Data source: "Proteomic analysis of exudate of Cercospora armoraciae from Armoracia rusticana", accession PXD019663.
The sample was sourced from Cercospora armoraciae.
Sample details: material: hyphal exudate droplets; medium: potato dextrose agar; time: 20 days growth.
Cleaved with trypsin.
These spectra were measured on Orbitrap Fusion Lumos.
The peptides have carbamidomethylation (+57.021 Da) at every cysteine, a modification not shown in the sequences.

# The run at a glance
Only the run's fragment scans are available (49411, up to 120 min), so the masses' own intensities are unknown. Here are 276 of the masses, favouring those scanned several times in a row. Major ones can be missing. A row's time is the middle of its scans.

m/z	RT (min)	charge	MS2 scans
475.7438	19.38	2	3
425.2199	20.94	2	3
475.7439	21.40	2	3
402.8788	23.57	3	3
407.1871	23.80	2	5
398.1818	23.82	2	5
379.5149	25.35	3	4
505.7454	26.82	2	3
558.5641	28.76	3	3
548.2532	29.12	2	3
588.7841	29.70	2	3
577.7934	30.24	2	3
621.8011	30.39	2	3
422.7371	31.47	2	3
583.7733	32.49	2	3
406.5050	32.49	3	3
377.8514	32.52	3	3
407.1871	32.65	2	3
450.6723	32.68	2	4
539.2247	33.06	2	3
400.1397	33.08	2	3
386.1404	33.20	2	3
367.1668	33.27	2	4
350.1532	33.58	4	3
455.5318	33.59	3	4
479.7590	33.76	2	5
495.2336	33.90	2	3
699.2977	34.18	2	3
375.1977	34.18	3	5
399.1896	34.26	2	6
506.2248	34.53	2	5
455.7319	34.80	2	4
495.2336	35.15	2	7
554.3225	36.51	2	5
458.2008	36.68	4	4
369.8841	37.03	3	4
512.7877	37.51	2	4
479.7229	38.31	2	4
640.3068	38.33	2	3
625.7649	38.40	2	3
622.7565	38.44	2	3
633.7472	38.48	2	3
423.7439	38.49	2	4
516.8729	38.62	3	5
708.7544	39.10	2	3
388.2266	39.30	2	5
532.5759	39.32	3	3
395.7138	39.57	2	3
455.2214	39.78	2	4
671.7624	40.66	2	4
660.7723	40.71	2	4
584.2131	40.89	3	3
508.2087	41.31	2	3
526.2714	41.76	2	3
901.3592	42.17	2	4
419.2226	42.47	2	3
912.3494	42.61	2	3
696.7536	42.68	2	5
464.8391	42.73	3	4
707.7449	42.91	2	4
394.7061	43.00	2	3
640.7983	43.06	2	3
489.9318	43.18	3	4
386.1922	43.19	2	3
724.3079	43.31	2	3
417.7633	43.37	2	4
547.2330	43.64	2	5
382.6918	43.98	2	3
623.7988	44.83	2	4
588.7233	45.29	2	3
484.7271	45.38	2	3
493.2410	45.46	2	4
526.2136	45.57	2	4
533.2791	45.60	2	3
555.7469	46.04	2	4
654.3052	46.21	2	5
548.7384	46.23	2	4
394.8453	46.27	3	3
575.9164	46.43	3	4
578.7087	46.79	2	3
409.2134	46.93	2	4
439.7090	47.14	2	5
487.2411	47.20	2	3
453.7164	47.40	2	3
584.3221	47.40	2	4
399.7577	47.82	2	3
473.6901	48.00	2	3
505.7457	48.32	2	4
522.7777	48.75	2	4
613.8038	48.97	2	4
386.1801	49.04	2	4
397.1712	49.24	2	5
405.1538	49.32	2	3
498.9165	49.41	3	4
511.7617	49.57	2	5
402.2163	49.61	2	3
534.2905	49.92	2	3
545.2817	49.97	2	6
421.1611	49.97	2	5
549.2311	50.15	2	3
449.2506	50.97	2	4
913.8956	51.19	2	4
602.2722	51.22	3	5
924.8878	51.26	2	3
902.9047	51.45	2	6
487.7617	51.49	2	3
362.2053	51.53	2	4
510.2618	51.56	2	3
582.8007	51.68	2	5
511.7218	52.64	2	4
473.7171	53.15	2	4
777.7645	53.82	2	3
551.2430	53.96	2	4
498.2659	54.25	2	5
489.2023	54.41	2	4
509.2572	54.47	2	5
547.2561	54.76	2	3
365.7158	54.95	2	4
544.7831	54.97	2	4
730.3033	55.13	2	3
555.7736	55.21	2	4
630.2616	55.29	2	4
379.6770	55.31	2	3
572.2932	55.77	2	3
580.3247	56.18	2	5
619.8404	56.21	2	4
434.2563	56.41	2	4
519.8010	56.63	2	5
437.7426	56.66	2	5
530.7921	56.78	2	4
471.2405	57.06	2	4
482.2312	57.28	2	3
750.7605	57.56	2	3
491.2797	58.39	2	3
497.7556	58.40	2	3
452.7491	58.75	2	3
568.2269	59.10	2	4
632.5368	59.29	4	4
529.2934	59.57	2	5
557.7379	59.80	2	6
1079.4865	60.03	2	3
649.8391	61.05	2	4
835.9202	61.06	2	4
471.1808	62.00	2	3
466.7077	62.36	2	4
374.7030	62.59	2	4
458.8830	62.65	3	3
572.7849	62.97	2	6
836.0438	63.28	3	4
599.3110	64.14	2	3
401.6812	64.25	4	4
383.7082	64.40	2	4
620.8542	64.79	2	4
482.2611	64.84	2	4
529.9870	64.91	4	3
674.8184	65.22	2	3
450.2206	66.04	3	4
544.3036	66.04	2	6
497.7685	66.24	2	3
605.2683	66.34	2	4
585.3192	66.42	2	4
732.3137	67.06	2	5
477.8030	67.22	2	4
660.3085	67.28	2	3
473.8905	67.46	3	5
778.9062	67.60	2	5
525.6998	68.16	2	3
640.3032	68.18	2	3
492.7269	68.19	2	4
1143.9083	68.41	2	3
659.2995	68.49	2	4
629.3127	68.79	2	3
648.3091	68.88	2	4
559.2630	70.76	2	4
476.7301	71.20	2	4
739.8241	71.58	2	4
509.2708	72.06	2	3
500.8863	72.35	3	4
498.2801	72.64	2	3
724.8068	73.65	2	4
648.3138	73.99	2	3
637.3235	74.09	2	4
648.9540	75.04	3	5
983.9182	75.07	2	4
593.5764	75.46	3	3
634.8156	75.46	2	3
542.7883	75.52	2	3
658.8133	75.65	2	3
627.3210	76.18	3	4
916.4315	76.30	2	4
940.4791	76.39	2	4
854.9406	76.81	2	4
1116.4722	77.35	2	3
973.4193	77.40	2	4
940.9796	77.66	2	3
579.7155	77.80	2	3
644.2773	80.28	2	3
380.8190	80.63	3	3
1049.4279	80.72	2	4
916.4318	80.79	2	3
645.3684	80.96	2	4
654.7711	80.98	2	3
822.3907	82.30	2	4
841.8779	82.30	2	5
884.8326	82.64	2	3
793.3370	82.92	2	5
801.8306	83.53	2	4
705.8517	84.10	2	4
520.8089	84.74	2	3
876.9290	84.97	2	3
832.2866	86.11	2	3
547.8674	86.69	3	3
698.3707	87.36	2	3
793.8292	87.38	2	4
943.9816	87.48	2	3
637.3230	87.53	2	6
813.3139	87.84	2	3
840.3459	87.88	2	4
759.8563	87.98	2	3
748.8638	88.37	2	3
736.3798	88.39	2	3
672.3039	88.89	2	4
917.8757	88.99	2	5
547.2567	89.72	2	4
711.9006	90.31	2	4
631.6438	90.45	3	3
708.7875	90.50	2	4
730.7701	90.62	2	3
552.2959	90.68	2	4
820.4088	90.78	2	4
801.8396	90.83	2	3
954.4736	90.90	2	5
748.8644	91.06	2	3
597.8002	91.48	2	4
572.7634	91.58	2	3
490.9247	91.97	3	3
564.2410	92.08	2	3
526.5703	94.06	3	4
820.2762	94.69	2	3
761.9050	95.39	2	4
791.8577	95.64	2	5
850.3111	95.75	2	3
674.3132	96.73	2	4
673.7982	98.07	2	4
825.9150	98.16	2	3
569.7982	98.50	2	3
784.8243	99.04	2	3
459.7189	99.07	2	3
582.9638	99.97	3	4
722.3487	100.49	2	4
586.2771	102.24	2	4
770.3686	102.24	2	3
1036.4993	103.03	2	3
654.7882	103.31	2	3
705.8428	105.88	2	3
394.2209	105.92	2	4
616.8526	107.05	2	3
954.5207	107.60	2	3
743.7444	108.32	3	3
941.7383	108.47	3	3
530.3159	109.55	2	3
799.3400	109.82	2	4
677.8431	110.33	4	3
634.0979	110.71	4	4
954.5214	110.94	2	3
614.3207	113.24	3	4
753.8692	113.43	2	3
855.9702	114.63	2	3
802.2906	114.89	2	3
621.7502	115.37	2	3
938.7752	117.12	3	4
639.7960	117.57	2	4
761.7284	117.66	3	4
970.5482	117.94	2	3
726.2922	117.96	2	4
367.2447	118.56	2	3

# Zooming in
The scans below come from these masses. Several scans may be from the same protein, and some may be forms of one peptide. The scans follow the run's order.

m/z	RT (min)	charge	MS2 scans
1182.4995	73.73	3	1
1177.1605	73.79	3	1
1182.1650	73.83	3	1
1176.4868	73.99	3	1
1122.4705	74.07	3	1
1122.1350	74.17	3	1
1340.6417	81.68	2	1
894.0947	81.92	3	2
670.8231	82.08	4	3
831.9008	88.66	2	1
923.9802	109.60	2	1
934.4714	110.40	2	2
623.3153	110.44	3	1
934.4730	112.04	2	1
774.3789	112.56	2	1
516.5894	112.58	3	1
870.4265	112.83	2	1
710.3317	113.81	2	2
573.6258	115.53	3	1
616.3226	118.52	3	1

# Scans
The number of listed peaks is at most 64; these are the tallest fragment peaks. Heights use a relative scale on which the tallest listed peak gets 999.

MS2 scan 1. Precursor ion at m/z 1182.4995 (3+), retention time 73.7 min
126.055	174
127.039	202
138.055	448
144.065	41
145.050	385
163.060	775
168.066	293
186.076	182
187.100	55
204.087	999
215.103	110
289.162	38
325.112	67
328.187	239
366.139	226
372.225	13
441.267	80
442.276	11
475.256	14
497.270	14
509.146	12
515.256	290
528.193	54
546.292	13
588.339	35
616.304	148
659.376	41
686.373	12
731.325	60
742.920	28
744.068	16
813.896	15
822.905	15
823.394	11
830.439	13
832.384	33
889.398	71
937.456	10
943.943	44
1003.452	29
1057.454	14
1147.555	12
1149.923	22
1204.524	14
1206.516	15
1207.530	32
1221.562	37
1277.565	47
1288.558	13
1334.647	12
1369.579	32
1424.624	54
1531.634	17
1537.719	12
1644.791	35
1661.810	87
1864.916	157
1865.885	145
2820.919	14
Explained peaks:
ion	m/z
HexNAc fragment	138.055
HexNAc fragment	144.065
HexNAc-2H2O	168.066
HexNAc-H2O	186.076
HexNAc	204.087
b2	215.103
y2	289.162
b3	328.187
HexHexNAc	366.139
b4	441.267
y4	515.256
Hex2HexNAc	528.193
b5	588.339
y5	616.304
b6	659.376
y6	731.325
b8	830.439
y7	832.384
y8	889.398
y9	1003.452
y10-NH3	1057.454
b11	1147.555
y11-NH3	1204.524
y11	1221.562
Y5^2	1277.565
y12	1334.647
Y0	1661.810
Y1	1864.916
Hits:
  DVIIFANGTDTPENR carrying about 1882 Da of N-glycan of unsettled composition, taking the precursor as the M+2 isotope peak	0.90
From: FAD/NAD(P)-binding domain-containing protein (CB0940_00759, A0A2G5IB34, Cercospora beticola)

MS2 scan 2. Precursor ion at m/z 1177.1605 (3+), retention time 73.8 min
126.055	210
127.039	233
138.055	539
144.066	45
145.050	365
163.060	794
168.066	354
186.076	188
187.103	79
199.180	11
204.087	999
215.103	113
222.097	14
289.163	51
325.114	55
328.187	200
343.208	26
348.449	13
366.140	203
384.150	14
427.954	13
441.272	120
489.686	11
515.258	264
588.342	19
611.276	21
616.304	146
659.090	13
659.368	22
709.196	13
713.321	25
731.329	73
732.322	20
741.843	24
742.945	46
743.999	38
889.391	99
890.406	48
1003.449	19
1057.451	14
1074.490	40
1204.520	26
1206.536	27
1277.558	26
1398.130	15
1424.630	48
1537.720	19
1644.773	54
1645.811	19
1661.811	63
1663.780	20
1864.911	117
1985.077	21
Explained peaks:
ion	m/z
HexNAc fragment	138.055
HexNAc fragment	144.066
HexNAc-2H2O	168.066
HexNAc-H2O	186.076
HexNAc	204.087
b2	215.103
y2	289.163
b3	328.187
HexHexNAc	366.140
b4	441.272
y4	515.258
b5	588.342
y11^2	611.276
y5	616.304
b6	659.368
y6-H2O	713.321
y6	731.329
y8	889.391
y9	1003.449
y10-NH3	1057.451
y10	1074.490
y11-NH3	1204.520
Y5^2	1277.558
Y0	1661.811
Y1	1864.911
Hits:
  DVIIFANGTDTPENR carrying about 1867 Da of N-glycan of unsettled composition, taking the precursor as the M+1 isotope peak	0.90
From: FAD/NAD(P)-binding domain-containing protein (CB0940_00759, A0A2G5IB34, Cercospora beticola)

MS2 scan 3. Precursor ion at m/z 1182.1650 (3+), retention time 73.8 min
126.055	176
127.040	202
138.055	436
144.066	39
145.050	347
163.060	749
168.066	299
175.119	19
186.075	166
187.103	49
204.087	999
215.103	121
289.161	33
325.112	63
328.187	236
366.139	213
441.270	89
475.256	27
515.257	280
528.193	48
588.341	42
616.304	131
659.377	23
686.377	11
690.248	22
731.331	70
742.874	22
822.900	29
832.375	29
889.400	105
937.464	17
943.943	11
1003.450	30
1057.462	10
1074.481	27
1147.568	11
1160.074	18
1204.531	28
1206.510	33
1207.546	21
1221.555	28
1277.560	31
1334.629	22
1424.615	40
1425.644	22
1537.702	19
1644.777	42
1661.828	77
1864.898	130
Explained peaks:
ion	m/z
HexNAc fragment	138.055
HexNAc fragment	144.066
HexNAc-2H2O	168.066
y1	175.119
HexNAc-H2O	186.075
HexNAc	204.087
b2	215.103
y2	289.161
b3	328.187
HexHexNAc	366.139
b4	441.270
y4	515.257
Hex2HexNAc	528.193
b5	588.341
y5	616.304
b6	659.377
y6	731.331
y7	832.375
y8	889.400
y9	1003.450
y10-NH3	1057.462
y10	1074.481
b11	1147.568
y11-NH3	1204.531
y11	1221.555
Y5^2	1277.560
y12	1334.629
Y1	1864.898
Hits:
  DVIIFANGTDTPENR plus an N-glycan near 1882 Da; its composition is open, taking the precursor as the M+1 isotope peak	0.90
From: FAD/NAD(P)-binding domain-containing protein (CB0940_00759, A0A2G5IB34, Cercospora beticola)

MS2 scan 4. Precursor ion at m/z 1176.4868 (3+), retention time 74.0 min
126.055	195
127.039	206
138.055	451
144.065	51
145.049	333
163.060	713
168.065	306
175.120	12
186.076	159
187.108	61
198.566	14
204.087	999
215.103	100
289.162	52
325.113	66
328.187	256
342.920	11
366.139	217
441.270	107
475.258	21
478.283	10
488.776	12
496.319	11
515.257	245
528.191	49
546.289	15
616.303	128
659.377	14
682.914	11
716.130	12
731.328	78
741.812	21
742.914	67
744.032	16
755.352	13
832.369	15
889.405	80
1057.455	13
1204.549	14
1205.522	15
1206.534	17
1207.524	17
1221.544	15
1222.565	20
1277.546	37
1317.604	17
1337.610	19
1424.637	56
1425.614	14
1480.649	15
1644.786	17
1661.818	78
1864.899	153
Explained peaks:
ion	m/z
HexNAc fragment	138.055
HexNAc fragment	144.065
HexNAc-2H2O	168.065
y1	175.120
HexNAc-H2O	186.076
a2	187.108
HexNAc	204.087
b2	215.103
y2	289.162
b3	328.187
HexHexNAc	366.139
b4	441.270
y4	515.257
Hex2HexNAc	528.191
y5	616.303
b6	659.377
y6	731.328
y7	832.369
y8	889.405
y10-NH3	1057.455
y11	1221.544
y12-NH3	1317.604
Y0	1661.818
Y1	1864.899
Hits:
  DVIIFAN[+1864.6342]GTDTPENR via the M+1 peak	0.90
From: FAD/NAD(P)-binding domain-containing protein (CB0940_00759, A0A2G5IB34, Cercospora beticola)

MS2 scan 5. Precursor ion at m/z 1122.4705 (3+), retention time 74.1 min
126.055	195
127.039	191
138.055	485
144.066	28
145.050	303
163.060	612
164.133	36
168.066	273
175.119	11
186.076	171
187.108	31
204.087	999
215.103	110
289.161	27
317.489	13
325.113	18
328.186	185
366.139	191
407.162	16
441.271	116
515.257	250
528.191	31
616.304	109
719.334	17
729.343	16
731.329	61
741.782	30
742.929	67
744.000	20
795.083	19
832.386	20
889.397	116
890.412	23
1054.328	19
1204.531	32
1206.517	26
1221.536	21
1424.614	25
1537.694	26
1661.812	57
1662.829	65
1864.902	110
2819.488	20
Explained peaks:
ion	m/z
HexNAc fragment	138.055
HexNAc fragment	144.066
HexNAc-2H2O	168.066
y1	175.119
HexNAc-H2O	186.076
a2	187.108
HexNAc	204.087
b2	215.103
y2	289.161
b3	328.186
HexHexNAc	366.139
b4	441.271
y4	515.257
Hex2HexNAc	528.191
y5	616.304
y6	731.329
y7	832.386
y8	889.397
y11-NH3	1204.531
Y0	1661.812
Y0 isotope	1662.829
Y1	1864.902
Hits:
  DVIIFAN[+1702.5813]GTDTPENR via the M+1 peak	0.90
From: FAD/NAD(P)-binding domain-containing protein (CB0940_00759, A0A2G5IB34, Cercospora beticola)

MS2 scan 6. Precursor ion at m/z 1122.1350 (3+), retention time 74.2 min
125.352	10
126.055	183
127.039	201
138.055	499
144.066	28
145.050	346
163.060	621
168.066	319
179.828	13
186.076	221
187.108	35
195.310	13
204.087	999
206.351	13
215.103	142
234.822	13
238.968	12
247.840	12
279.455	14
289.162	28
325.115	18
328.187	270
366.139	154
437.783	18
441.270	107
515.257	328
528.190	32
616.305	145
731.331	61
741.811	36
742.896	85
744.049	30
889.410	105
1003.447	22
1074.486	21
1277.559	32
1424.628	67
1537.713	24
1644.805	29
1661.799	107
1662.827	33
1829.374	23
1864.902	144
Explained peaks:
ion	m/z
HexNAc fragment	138.055
HexNAc fragment	144.066
HexNAc-2H2O	168.066
HexNAc-H2O	186.076
a2	187.108
HexNAc	204.087
b2	215.103
y2	289.162
b3	328.187
HexHexNAc	366.139
b4	441.270
y4	515.257
Hex2HexNAc	528.190
y5	616.305
y6	731.331
y9	1003.447
y10	1074.486
Y5^2	1277.559
Y0	1661.799
Y1	1864.902
Hits:
  DVIIFAN[+1702.5813]GTDTPENR	0.90
From: FAD/NAD(P)-binding domain-containing protein (CB0940_00759, A0A2G5IB34, Cercospora beticola)

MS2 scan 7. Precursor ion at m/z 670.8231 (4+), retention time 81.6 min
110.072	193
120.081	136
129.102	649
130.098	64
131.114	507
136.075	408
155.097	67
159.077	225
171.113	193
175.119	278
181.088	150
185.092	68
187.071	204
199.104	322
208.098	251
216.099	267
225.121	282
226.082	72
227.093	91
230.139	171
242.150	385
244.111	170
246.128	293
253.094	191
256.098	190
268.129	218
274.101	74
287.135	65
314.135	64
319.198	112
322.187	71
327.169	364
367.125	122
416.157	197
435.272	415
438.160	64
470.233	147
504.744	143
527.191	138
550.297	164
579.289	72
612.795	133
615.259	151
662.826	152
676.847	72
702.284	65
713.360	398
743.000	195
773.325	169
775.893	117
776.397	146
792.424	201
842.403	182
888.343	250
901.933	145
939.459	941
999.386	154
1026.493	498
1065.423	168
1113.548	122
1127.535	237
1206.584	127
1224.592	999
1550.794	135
Explained peaks:
ion	m/z
immonium H	110.072
immonium F	120.081
immonium Y	136.075
internal AS	159.077
y1	175.119
internal SP	185.092
internal DA	187.071
b2-NH3	225.121
b2	242.150
internal HD	253.094
internal DAS	274.101
internal SAQ	287.135
internal DPT	314.135
y2	322.187
internal YHD	416.157
y3	435.272
y7^2	470.233
y8-H2O^2	504.744
y4	550.297
y10^2	612.795
y11^2	676.847
y5	713.360
y13^2	775.893
y13^2 isotope	776.397
y6	842.403
y15^2	901.933
y7	939.459
y8	1026.493
y9	1127.535
y10-H2O	1206.584
y10	1224.592
y13	1550.794
Hits:
  LQDASAQYHDPTKPTSPEYDLFR via the M+1 peak	0.99
From: FAD/NAD(P)-binding domain-containing protein (CB0940_00759, A0A2G5IB34, Cercospora beticola)

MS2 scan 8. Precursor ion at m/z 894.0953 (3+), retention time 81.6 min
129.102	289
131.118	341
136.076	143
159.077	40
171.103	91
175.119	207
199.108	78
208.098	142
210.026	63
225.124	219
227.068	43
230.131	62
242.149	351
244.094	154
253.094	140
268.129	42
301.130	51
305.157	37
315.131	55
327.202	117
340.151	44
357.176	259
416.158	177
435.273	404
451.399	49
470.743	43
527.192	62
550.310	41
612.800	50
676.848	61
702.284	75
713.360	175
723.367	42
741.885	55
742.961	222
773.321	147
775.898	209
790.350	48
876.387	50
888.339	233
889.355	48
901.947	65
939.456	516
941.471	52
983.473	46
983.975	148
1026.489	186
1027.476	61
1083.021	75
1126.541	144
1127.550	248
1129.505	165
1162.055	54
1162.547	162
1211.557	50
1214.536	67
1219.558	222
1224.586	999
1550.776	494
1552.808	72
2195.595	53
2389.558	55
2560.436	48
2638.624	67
Explained peaks:
ion	m/z
immonium Y	136.076
internal AS	159.077
y1	175.119
internal PT	199.108
b2-NH3	225.124
b2	242.149
internal QD	244.094
internal HD	253.094
internal YH	301.130
y2-NH3	305.157
internal QDA	315.131
internal PTK	327.202
b3-NH3	340.151
b3	357.176
internal YHD	416.158
y3	435.273
y10^2	612.800
y11^2	676.848
y5	713.360
y13^2	775.898
y15^2	901.947
y7	939.456
y16^2	983.473
b18^2	983.975
y8	1026.489
y18^2	1083.021
y19^2	1126.541
y9	1127.550
b10	1129.505
y20^2	1162.055
y21^2	1219.558
y10	1224.586
y13	1550.776
Hits:
  LQDASAQYHDPTKPTSPEYDLFR via the M+1 peak	0.99
From: FAD/NAD(P)-binding domain-containing protein (CB0940_00759, A0A2G5IB34, Cercospora beticola)

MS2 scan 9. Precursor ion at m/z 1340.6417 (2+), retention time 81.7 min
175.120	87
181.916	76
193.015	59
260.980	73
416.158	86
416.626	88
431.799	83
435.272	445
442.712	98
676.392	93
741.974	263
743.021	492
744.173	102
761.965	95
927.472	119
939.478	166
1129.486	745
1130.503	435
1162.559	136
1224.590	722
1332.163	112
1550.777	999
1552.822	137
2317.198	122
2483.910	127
Explained peaks:
ion	m/z
y1	175.120
internal YHD	416.158
y3	435.272
b10	1129.486
y10	1224.590
y13	1550.777
Hits:
  LQDASAQYHDPTKPTSPEYDLFR via the M+1 peak	0.60
From: FAD/NAD(P)-binding domain-containing protein (CB0940_00759, A0A2G5IB34, Cercospora beticola), if the peptide is right

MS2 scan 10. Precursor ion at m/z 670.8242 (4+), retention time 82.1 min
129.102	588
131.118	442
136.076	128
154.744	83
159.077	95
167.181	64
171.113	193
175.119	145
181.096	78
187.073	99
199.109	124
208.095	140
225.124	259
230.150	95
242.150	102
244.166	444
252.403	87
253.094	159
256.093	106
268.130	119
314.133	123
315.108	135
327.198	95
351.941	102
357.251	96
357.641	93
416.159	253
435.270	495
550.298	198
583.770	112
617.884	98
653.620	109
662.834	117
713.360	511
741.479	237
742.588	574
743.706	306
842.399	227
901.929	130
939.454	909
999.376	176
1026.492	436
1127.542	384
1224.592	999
Explained peaks:
ion	m/z
immonium Y	136.076
internal AS	159.077
internal PT-CO	171.113
y1	175.119
internal PT-H2O	181.096
internal DA	187.073
internal PT	199.109
b2-NH3	225.124
internal TK	230.150
b2	242.150
internal HD	253.094
internal DPT	314.133
internal YHD	416.159
y3	435.270
y4	550.298
y5	713.360
y6	842.399
y15^2	901.929
y7	939.454
y8	1026.492
y9	1127.542
y10	1224.592
Hits:
  LQDASAQYHDPTKPTSPEYDLFR via the M+1 peak	0.99
From: FAD/NAD(P)-binding domain-containing protein (CB0940_00759, A0A2G5IB34, Cercospora beticola)

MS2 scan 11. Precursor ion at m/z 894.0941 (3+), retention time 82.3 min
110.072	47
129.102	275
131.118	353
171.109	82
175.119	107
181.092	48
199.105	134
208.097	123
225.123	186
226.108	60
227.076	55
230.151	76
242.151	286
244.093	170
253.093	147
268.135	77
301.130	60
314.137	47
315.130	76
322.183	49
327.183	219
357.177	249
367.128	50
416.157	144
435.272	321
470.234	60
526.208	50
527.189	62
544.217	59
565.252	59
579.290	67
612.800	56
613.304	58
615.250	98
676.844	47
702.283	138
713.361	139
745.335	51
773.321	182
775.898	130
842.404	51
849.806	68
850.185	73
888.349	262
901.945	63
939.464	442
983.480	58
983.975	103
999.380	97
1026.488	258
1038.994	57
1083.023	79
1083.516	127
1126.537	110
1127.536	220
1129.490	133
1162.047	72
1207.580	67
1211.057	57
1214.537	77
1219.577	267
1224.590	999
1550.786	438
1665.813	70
Explained peaks:
ion	m/z
immonium H	110.072
y1	175.119
b2-NH3	225.123
internal TK	230.151
b2	242.151
internal QD	244.093
internal HD	253.093
internal YH	301.130
internal DPT	314.137
internal QDA	315.130
y2	322.183
b3	357.177
internal YHD	416.157
y3	435.272
y7^2	470.234
internal QYHD	544.217
b10^2	565.252
y10^2	612.800
y10^2 isotope	613.304
y11^2	676.844
y5	713.361
y13^2	775.898
y6	842.404
y15^2	901.945
y7	939.464
y16^2	983.480
b18^2	983.975
y8	1026.488
y17-NH3^2	1038.994
y18^2	1083.023
y18^2 isotope	1083.516
y19^2	1126.537
y9	1127.536
b10	1129.490
y20^2	1162.047
y10-NH3	1207.580
y21-NH3^2	1211.057
y21^2	1219.577
y10	1224.590
y13	1550.786
y14	1665.813
Hits:
  LQDASAQYHDPTKPTSPEYDLFR via the M+1 peak	0.99
From: FAD/NAD(P)-binding domain-containing protein (CB0940_00759, A0A2G5IB34, Cercospora beticola)

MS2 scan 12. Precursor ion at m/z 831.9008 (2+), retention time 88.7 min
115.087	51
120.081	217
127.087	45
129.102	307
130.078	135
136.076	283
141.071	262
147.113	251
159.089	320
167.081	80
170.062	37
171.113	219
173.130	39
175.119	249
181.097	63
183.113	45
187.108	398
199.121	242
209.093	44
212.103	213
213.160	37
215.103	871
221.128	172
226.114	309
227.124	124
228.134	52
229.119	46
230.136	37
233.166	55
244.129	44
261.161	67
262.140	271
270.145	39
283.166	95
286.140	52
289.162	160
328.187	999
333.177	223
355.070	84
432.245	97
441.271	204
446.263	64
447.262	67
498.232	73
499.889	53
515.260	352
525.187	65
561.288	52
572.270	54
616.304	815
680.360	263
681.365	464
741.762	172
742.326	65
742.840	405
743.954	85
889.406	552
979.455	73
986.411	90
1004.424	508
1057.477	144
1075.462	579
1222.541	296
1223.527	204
Explained peaks:
ion	m/z
immonium F	120.081
y1	175.119
a2	187.108
internal VI	213.160
b2	215.103
internal IF-CO	233.166
internal IF	261.161
y2	289.162
b3	328.187
b4	441.271
y4-NH3	498.232
y4	515.260
y5	616.304
y8	889.406
y9-H2O	986.411
y9	1004.424
y10	1075.462
y11	1222.541
Hits:
  DVIIFAN[+0.9840]GTDTPENR	0.99
From: FAD/NAD(P)-binding domain-containing protein (CB0940_00759, A0A2G5IB34, Cercospora beticola)

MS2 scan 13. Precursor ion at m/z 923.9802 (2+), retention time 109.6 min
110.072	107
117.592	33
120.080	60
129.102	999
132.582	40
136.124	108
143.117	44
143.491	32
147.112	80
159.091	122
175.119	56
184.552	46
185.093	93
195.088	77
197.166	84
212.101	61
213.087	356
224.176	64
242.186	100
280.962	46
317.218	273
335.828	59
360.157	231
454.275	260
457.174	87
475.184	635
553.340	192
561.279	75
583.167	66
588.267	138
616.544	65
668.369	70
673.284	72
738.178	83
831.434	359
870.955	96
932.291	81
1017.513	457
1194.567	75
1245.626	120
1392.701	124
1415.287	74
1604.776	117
Explained peaks:
ion	m/z
immonium H	110.072
immonium F	120.080
y1-H2O	129.102
y1	147.112
immonium W	159.091
b2-H2O	224.176
b2	242.186
y3	317.218
internal PDF	360.157
internal PDFD	475.184
y5	553.340
internal PDFDI	588.267
y6	668.369
y7	831.434
y8	1017.513
y10	1245.626
y13	1604.776
Hits:
  KLPDFDIWYDVHGIK via the M+1 peak	0.99
From: FAD/NAD(P)-binding domain-containing protein (CB0940_00759, A0A2G5IB34, Cercospora beticola)

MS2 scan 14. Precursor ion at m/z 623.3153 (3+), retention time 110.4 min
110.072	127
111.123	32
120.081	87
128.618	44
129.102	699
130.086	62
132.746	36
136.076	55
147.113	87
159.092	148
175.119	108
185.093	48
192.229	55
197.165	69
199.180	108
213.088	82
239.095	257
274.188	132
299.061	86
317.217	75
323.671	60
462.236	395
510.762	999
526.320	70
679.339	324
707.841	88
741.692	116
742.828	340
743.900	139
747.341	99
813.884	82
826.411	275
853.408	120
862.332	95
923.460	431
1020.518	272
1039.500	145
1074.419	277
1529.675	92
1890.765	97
Explained peaks:
ion	m/z
immonium H	110.072
immonium F	120.081
y1-H2O	129.102
y1-NH3	130.086
immonium Y	136.076
y1	147.113
immonium W	159.092
y3	317.217
b11^2	707.841
y13^2	813.884
y7	853.408
y8	1039.500
y12	1529.675
Hits:
  KLPDFDIWYDVHGIK + a sodium ion in place of a proton (+21.982 Da) (site open)	0.75
From: FAD/NAD(P)-binding domain-containing protein (CB0940_00759, A0A2G5IB34, Cercospora beticola), if the peptide is right

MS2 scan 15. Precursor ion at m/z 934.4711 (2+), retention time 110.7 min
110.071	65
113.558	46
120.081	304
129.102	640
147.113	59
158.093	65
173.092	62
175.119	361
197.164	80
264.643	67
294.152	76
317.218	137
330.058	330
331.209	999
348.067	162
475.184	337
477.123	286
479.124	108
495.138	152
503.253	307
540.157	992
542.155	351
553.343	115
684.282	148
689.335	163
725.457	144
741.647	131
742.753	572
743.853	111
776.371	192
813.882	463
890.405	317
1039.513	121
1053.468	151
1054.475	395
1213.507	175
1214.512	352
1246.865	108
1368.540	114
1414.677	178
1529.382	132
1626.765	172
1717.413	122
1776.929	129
Explained peaks:
ion	m/z
immonium H	110.071
immonium F	120.081
y1-H2O	129.102
y1	147.113
y3	317.218
y5	553.343
b12^2	776.371
y13^2	813.882
y8	1039.513
b11	1414.677
y13	1626.765
Hits:
  KLPDFDIWYDVHGIK + a sodium ion in place of a proton (+21.982 Da) (site open)	0.40
From: FAD/NAD(P)-binding domain-containing protein (CB0940_00759, A0A2G5IB34, Cercospora beticola), if the peptide is right

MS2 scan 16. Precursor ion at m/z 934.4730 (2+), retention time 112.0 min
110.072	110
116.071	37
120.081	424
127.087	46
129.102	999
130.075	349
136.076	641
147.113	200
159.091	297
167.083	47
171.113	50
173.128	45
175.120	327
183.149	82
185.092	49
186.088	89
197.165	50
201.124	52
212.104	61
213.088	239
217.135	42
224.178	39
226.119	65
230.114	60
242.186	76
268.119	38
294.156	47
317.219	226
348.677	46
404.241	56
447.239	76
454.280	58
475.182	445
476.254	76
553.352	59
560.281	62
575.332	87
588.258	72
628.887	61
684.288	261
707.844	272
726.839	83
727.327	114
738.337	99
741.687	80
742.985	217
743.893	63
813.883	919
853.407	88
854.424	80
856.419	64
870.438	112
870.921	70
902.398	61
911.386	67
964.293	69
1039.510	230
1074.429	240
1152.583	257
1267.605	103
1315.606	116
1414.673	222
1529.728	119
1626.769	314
Explained peaks:
ion	m/z
immonium H	110.072
immonium F	120.081
y1-H2O	129.102
immonium Y	136.076
y1	147.113
immonium W	159.091
internal GI	171.113
internal PD-CO	185.092
internal PD	213.088
b2-H2O	224.178
b2	242.186
internal VHG	294.156
y3	317.219
y4	454.280
internal PDFD	475.182
y5	553.352
b11^2	707.844
y13^2	813.883
y7	853.407
y14^2	870.438
y8	1039.510
y9	1152.583
y10	1267.605
b10	1315.606
b11	1414.673
y12	1529.728
y13	1626.769
Hits:
  KLPDFDIWYDVHGIK + a sodium ion in place of a proton (+21.982 Da) (site open)	0.90
From: FAD/NAD(P)-binding domain-containing protein (CB0940_00759, A0A2G5IB34, Cercospora beticola)

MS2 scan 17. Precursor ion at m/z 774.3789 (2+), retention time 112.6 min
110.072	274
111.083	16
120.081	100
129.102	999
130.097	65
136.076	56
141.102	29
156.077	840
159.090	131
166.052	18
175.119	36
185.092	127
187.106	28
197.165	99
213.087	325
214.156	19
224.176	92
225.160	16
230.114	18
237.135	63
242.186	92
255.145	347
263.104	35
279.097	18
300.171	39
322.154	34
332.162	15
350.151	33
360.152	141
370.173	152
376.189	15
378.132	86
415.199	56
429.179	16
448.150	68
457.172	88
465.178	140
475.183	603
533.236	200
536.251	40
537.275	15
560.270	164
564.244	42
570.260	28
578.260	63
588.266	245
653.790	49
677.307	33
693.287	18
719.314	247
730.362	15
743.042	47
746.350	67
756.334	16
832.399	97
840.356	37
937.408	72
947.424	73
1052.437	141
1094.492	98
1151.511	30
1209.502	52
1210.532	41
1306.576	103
Against scan 16, the neutral mass is about 320.19 Da lighter. Recurring here: scan 16's b2. Shifted by that mass, divided by the ion's charge: that scan's y8 to 719.314 (y5 here), y9 to 832.399 (y6 here), y10 to 947.424 (y7 here), y13 to 1306.576 (y10 here), y13^2 to 653.790 (y10^2 here).
Explained peaks:
ion	m/z
immonium H	110.072
immonium F	120.081
immonium Y	136.076
y1	156.077
immonium W	159.090
internal PD-CO	185.092
internal PD	213.087
b2-H2O	224.176
b2-NH3	225.160
y2-H2O	237.135
b2	242.186
y2	255.145
internal DF	263.104
internal YD	279.097
internal IW	300.171
internal WY-CO	322.154
internal WY	350.151
y3	370.173
internal FDI	376.189
internal DFD	378.132
internal DIW	415.199
internal WYD	465.178
internal PDFD	475.183
y4	533.236
internal WYDV	564.244
internal DIWY	578.260
internal PDFDI	588.266
y10^2	653.790
y5	719.314
y6	832.399
y7	947.424
y8	1094.492
y10	1306.576
Hits:
  KLPDFDIWYDVH	0.99
From: FAD/NAD(P)-binding domain-containing protein (CB0940_00759, A0A2G5IB34, Cercospora beticola)

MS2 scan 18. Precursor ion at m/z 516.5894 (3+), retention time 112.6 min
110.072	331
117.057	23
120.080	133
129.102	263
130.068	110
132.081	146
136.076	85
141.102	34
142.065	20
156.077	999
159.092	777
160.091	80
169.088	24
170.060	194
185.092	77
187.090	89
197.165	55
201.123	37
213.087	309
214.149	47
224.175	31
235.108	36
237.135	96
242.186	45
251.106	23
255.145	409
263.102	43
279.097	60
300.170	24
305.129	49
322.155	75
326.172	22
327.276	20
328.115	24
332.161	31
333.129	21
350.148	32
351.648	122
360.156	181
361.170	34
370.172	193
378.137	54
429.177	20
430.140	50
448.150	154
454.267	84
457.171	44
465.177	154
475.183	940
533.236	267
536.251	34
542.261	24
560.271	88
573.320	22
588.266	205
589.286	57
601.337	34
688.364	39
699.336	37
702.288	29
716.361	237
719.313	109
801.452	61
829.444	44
Same neutral mass as scan 17, in a different charge state and at about the same time. Shared peaks include scan 17's b2, y1, y2, y3, y4 and y5.
Explained peaks:
ion	m/z
immonium H	110.072
immonium F	120.080
immonium Y	136.076
y1	156.077
immonium W	159.092
internal PD-CO	185.092
internal PD	213.087
b2-H2O	224.175
internal DF-CO	235.108
y2-H2O	237.135
b2	242.186
y2	255.145
internal DF	263.102
internal YD	279.097
internal IW	300.170
internal WY-CO	322.155
internal LPD	326.172
internal WY	350.148
internal PDF	360.156
y3	370.172
b4	454.267
internal WYD	465.177
internal PDFD	475.183
y4	533.236
internal PDFDI	588.266
b5	601.337
a6	688.364
b6-NH3	699.336
b6	716.361
y5	719.313
a7	801.452
b7	829.444
Hits:
  KLPDFDIWYDVH	0.99
From: FAD/NAD(P)-binding domain-containing protein (CB0940_00759, A0A2G5IB34, Cercospora beticola)

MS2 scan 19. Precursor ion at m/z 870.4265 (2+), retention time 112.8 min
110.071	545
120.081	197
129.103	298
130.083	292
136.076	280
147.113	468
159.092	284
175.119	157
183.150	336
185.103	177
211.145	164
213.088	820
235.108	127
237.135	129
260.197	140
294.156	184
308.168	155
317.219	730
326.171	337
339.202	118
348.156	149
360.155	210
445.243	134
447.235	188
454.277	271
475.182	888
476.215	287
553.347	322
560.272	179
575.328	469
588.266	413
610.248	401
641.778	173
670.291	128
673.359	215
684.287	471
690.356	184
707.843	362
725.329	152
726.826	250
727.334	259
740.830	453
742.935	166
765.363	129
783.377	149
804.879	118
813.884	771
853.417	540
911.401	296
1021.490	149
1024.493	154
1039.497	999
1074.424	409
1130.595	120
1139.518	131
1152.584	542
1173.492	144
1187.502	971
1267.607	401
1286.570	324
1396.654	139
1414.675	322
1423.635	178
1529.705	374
Against scan 16, the neutral mass is about 128.09 Da lighter. Recurring here: scan 16's y4, y5, y7, y8, y9, y10, y12 and y13^2. Shifted by that mass: scan 16's b10 to 1187.502 (b9 here), b11 to 1286.570 (b10 here).
Explained peaks:
ion	m/z
immonium H	110.071
immonium F	120.081
y1-H2O	129.103
immonium Y	136.076
y1	147.113
immonium W	159.092
a2	183.150
b2	211.145
internal PD	213.088
internal VH	237.135
y2	260.197
internal VHG	294.156
y3	317.219
b3	326.171
internal PDF	360.155
y4	454.277
internal PDFD	475.182
y5	553.347
a5	560.272
b5	588.266
y6	690.356
y11^2	707.843
b12^2	740.830
y12^2	765.363
y13-H2O^2	804.879
y13^2	813.884
y7	853.417
y8-H2O	1021.490
y8	1039.497
y9	1152.584
b9	1187.502
y10	1267.607
b10	1286.570
y11	1414.675
b11	1423.635
y12	1529.705
Hits:
  LPDFDIWYDVHGIK and a sodium ion in place of a proton (+21.982 Da), position not fixed by the fragments	0.90
From: FAD/NAD(P)-binding domain-containing protein (CB0940_00759, A0A2G5IB34, Cercospora beticola)

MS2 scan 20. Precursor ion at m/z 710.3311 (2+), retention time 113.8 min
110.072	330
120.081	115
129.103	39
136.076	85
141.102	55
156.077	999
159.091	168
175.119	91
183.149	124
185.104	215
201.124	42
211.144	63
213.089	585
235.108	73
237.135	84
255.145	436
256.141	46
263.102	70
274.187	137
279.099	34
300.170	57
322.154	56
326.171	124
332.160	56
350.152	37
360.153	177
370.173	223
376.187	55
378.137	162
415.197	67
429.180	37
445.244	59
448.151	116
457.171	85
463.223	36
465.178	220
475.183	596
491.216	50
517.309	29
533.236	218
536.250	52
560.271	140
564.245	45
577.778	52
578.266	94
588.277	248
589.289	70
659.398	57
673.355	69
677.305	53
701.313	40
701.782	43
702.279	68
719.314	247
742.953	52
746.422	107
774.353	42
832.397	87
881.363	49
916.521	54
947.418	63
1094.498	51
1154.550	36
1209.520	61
Compared with scan 17, this peptide measures about 128.10 Da lighter. The peaks in common include that scan's y1, y2, y3, y4, y5, y6, y7 and y8.
Explained peaks:
ion	m/z
immonium H	110.072
immonium F	120.081
immonium Y	136.076
y1	156.077
immonium W	159.091
a2	183.149
b2	211.144
internal PD	213.089
internal DF-CO	235.108
y2-H2O	237.135
y2	255.145
internal DF	263.102
internal YD	279.099
internal IW	300.170
internal WY-CO	322.154
b3	326.171
internal WY	350.152
internal PDF	360.153
y3	370.173
internal FDI	376.187
internal DIW	415.197
internal WYD	465.178
internal PDFD	475.183
internal DFDI	491.216
y4	533.236
internal WYDV	564.245
y5	719.314
y6	832.397
y7	947.418
y8	1094.498
y9	1209.520
Hits:
  LPDFDIWYDVH	0.99
From: FAD/NAD(P)-binding domain-containing protein (CB0940_00759, A0A2G5IB34, Cercospora beticola)

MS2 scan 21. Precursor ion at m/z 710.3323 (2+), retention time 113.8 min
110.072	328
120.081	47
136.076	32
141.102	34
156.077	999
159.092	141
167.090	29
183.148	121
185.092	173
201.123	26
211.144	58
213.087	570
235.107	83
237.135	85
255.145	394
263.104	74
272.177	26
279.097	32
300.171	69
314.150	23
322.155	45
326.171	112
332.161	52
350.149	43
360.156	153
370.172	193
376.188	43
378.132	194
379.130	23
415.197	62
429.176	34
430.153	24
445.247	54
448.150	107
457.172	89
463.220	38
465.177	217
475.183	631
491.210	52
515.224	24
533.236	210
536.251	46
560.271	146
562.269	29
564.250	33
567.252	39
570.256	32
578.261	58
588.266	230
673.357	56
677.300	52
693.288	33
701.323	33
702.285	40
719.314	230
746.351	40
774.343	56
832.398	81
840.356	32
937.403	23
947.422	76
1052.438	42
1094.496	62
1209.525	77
The same precursor as scan 20 and at about the same time. Shared peaks include scan 20's y2, y3, y4, y5, y6, y7, y8 and y9.
Explained peaks:
ion	m/z
immonium H	110.072
immonium F	120.081
immonium Y	136.076
y1	156.077
immonium W	159.092
a2	183.148
internal PD-CO	185.092
b2	211.144
internal PD	213.087
internal DF-CO	235.107
y2-H2O	237.135
y2	255.145
internal DF	263.104
internal IW-CO	272.177
internal YD	279.097
internal IW	300.171
internal WY-CO	322.155
b3	326.171
internal WY	350.149
internal PDF	360.156
y3	370.172
internal FDI	376.188
internal DFD	378.132
internal DIW	415.197
internal WYD	465.177
internal PDFD	475.183
internal DFDI	491.210
y4-H2O	515.224
y4	533.236
a5	560.271
internal FDIW	562.269
b5-H2O	570.256
internal DIWY	578.261
b5	588.266
precursor-H2O^2	701.323
y5	719.314
internal PDFDIW	774.343
y6	832.398
y7	947.422
y8	1094.496
y9	1209.525
Hits:
  LPDFDIWYDVH	0.99
From: FAD/NAD(P)-binding domain-containing protein (CB0940_00759, A0A2G5IB34, Cercospora beticola)

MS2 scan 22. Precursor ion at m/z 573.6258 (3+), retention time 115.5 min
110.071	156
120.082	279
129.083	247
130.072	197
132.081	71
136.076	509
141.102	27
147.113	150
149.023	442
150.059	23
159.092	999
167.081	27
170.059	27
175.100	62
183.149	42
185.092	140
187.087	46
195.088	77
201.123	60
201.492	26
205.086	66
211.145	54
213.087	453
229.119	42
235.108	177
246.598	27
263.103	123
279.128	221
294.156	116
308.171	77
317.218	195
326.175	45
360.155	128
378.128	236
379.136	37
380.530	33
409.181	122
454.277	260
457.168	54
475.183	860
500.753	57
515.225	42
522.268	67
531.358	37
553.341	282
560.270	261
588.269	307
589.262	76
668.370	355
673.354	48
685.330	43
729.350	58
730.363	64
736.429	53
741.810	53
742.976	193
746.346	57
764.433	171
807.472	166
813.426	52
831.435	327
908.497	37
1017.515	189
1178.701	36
Explained peaks:
ion	m/z
immonium H	110.071
immonium F	120.082
immonium Y	136.076
y1	147.113
immonium W	159.092
a2	183.149
internal PD-CO	185.092
internal HG	195.088
internal DI-CO	201.123
b2	211.145
internal PD	213.087
internal DI	229.119
internal DF-CO	235.108
internal DF	263.103
internal VHG	294.156
internal HGI	308.171
y3	317.218
b3	326.175
internal PDF	360.155
internal DFD	378.128
internal DVHG	409.181
y4	454.277
internal PDFD	475.183
y8-NH3^2	500.753
internal YDVH	515.225
y5	553.341
a5	560.270
b5	588.269
y6	668.370
y7-H2O	813.426
y7	831.435
y8	1017.515
Hits:
  LPDFDIWYDVHGIK via the M+1 peak	0.99
From: FAD/NAD(P)-binding domain-containing protein (CB0940_00759, A0A2G5IB34, Cercospora beticola)

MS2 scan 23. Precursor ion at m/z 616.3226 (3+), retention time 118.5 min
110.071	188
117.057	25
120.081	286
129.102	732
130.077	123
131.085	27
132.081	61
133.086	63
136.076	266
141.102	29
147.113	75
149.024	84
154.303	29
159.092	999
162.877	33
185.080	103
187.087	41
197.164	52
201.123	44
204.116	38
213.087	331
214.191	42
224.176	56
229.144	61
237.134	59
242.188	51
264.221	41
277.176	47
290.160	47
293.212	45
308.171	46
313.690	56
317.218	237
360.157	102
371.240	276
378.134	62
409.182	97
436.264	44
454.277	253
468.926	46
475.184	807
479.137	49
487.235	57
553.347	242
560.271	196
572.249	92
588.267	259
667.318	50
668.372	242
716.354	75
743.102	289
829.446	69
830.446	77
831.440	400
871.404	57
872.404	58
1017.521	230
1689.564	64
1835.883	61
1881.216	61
Explained peaks:
ion	m/z
immonium H	110.071
immonium F	120.081
y1-H2O	129.102
immonium Y	136.076
y1	147.113
immonium W	159.092
internal PD	213.087
a2	214.191
b2-H2O	224.176
internal VH	237.134
b2	242.188
y5^2	277.176
internal HGI	308.171
y3	317.218
internal PDF	360.157
internal DVHG	409.182
b4-H2O	436.264
y4	454.277
internal PDFD	475.184
y5	553.347
internal PDFDI	588.267
y6	668.372
b6	716.354
b7	829.446
b7 isotope	830.446
y7	831.440
y8	1017.521
Hits:
  KLPDFDIWYDVHGIK via the M+1 peak	0.99
From: FAD/NAD(P)-binding domain-containing protein (CB0940_00759, A0A2G5IB34, Cercospora beticola)

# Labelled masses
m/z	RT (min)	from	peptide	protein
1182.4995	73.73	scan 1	DVIIFANGTDTPENR, glycosylated (about 1882 Da of glycan, composition uncertain), taking the precursor as the M+2 isotope peak	FAD/NAD(P)-binding domain-containing protein (A0A2G5IB34)
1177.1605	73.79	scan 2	DVIIFANGTDTPENR with an N-glycan of about 1867 Da, composition not settled, taking the precursor as the M+1 isotope peak	FAD/NAD(P)-binding domain-containing protein (A0A2G5IB34)
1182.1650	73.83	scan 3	DVIIFANGTDTPENR plus an N-glycan near 1882 Da; its composition is open, taking the precursor as the M+1 isotope peak	FAD/NAD(P)-binding domain-containing protein (A0A2G5IB34)
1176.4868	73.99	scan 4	DVIIFAN[+1864.6342]GTDTPENR via the M+1 peak	FAD/NAD(P)-binding domain-containing protein (A0A2G5IB34)
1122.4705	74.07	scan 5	DVIIFAN[+1702.5813]GTDTPENR via the M+1 peak	FAD/NAD(P)-binding domain-containing protein (A0A2G5IB34)
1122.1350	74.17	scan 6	DVIIFAN[+1702.5813]GTDTPENR	FAD/NAD(P)-binding domain-containing protein (A0A2G5IB34)
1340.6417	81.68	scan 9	LQDASAQYHDPTKPTSPEYDLFR via the M+1 peak (uncertain)	FAD/NAD(P)-binding domain-containing protein (A0A2G5IB34), if the peptide is right
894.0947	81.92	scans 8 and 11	LQDASAQYHDPTKPTSPEYDLFR via the M+1 peak	FAD/NAD(P)-binding domain-containing protein (A0A2G5IB34)
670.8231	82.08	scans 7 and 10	LQDASAQYHDPTKPTSPEYDLFR via the M+1 peak	FAD/NAD(P)-binding domain-containing protein (A0A2G5IB34)
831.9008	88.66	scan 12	DVIIFAN[+0.9840]GTDTPENR	FAD/NAD(P)-binding domain-containing protein (A0A2G5IB34)
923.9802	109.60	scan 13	KLPDFDIWYDVHGIK via the M+1 peak	FAD/NAD(P)-binding domain-containing protein (A0A2G5IB34)
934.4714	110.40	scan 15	KLPDFDIWYDVHGIK, carrying a sodium ion in place of a proton (+21.982 Da) at an undetermined site (only a guess)	FAD/NAD(P)-binding domain-containing protein (A0A2G5IB34), if the peptide is right
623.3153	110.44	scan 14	KLPDFDIWYDVHGIK + a sodium ion in place of a proton (+21.982 Da) (site open) (uncertain)	FAD/NAD(P)-binding domain-containing protein (A0A2G5IB34), if the peptide is right
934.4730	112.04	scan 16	KLPDFDIWYDVHGIK, carrying a sodium ion in place of a proton (+21.982 Da) at an undetermined site	FAD/NAD(P)-binding domain-containing protein (A0A2G5IB34)
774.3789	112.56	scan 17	KLPDFDIWYDVH	FAD/NAD(P)-binding domain-containing protein (A0A2G5IB34)
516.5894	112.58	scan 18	KLPDFDIWYDVH	FAD/NAD(P)-binding domain-containing protein (A0A2G5IB34)
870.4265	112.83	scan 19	LPDFDIWYDVHGIK with a sodium ion in place of a proton (+21.982 Da) (unlocalised)	FAD/NAD(P)-binding domain-containing protein (A0A2G5IB34)
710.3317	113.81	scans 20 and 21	LPDFDIWYDVH	FAD/NAD(P)-binding domain-containing protein (A0A2G5IB34)
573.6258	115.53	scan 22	LPDFDIWYDVHGIK via the M+1 peak	FAD/NAD(P)-binding domain-containing protein (A0A2G5IB34)
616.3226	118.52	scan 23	KLPDFDIWYDVHGIK via the M+1 peak	FAD/NAD(P)-binding domain-containing protein (A0A2G5IB34)

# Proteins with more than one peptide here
- Scans 1, 2, 3, 4, 5, 6, 7, 8, 10, 11, 12, 13, 16, 17, 18, 19, 20, 21, 22 and 23: 6 peptides of FAD/NAD(P)-binding domain-containing protein (CB0940_00759, A0A2G5IB34, Cercospora beticola). These scans cover residues 211-225, 231-245 and 257-279 of its 411 residues. Scans 9, 14 and 15 may belong here too.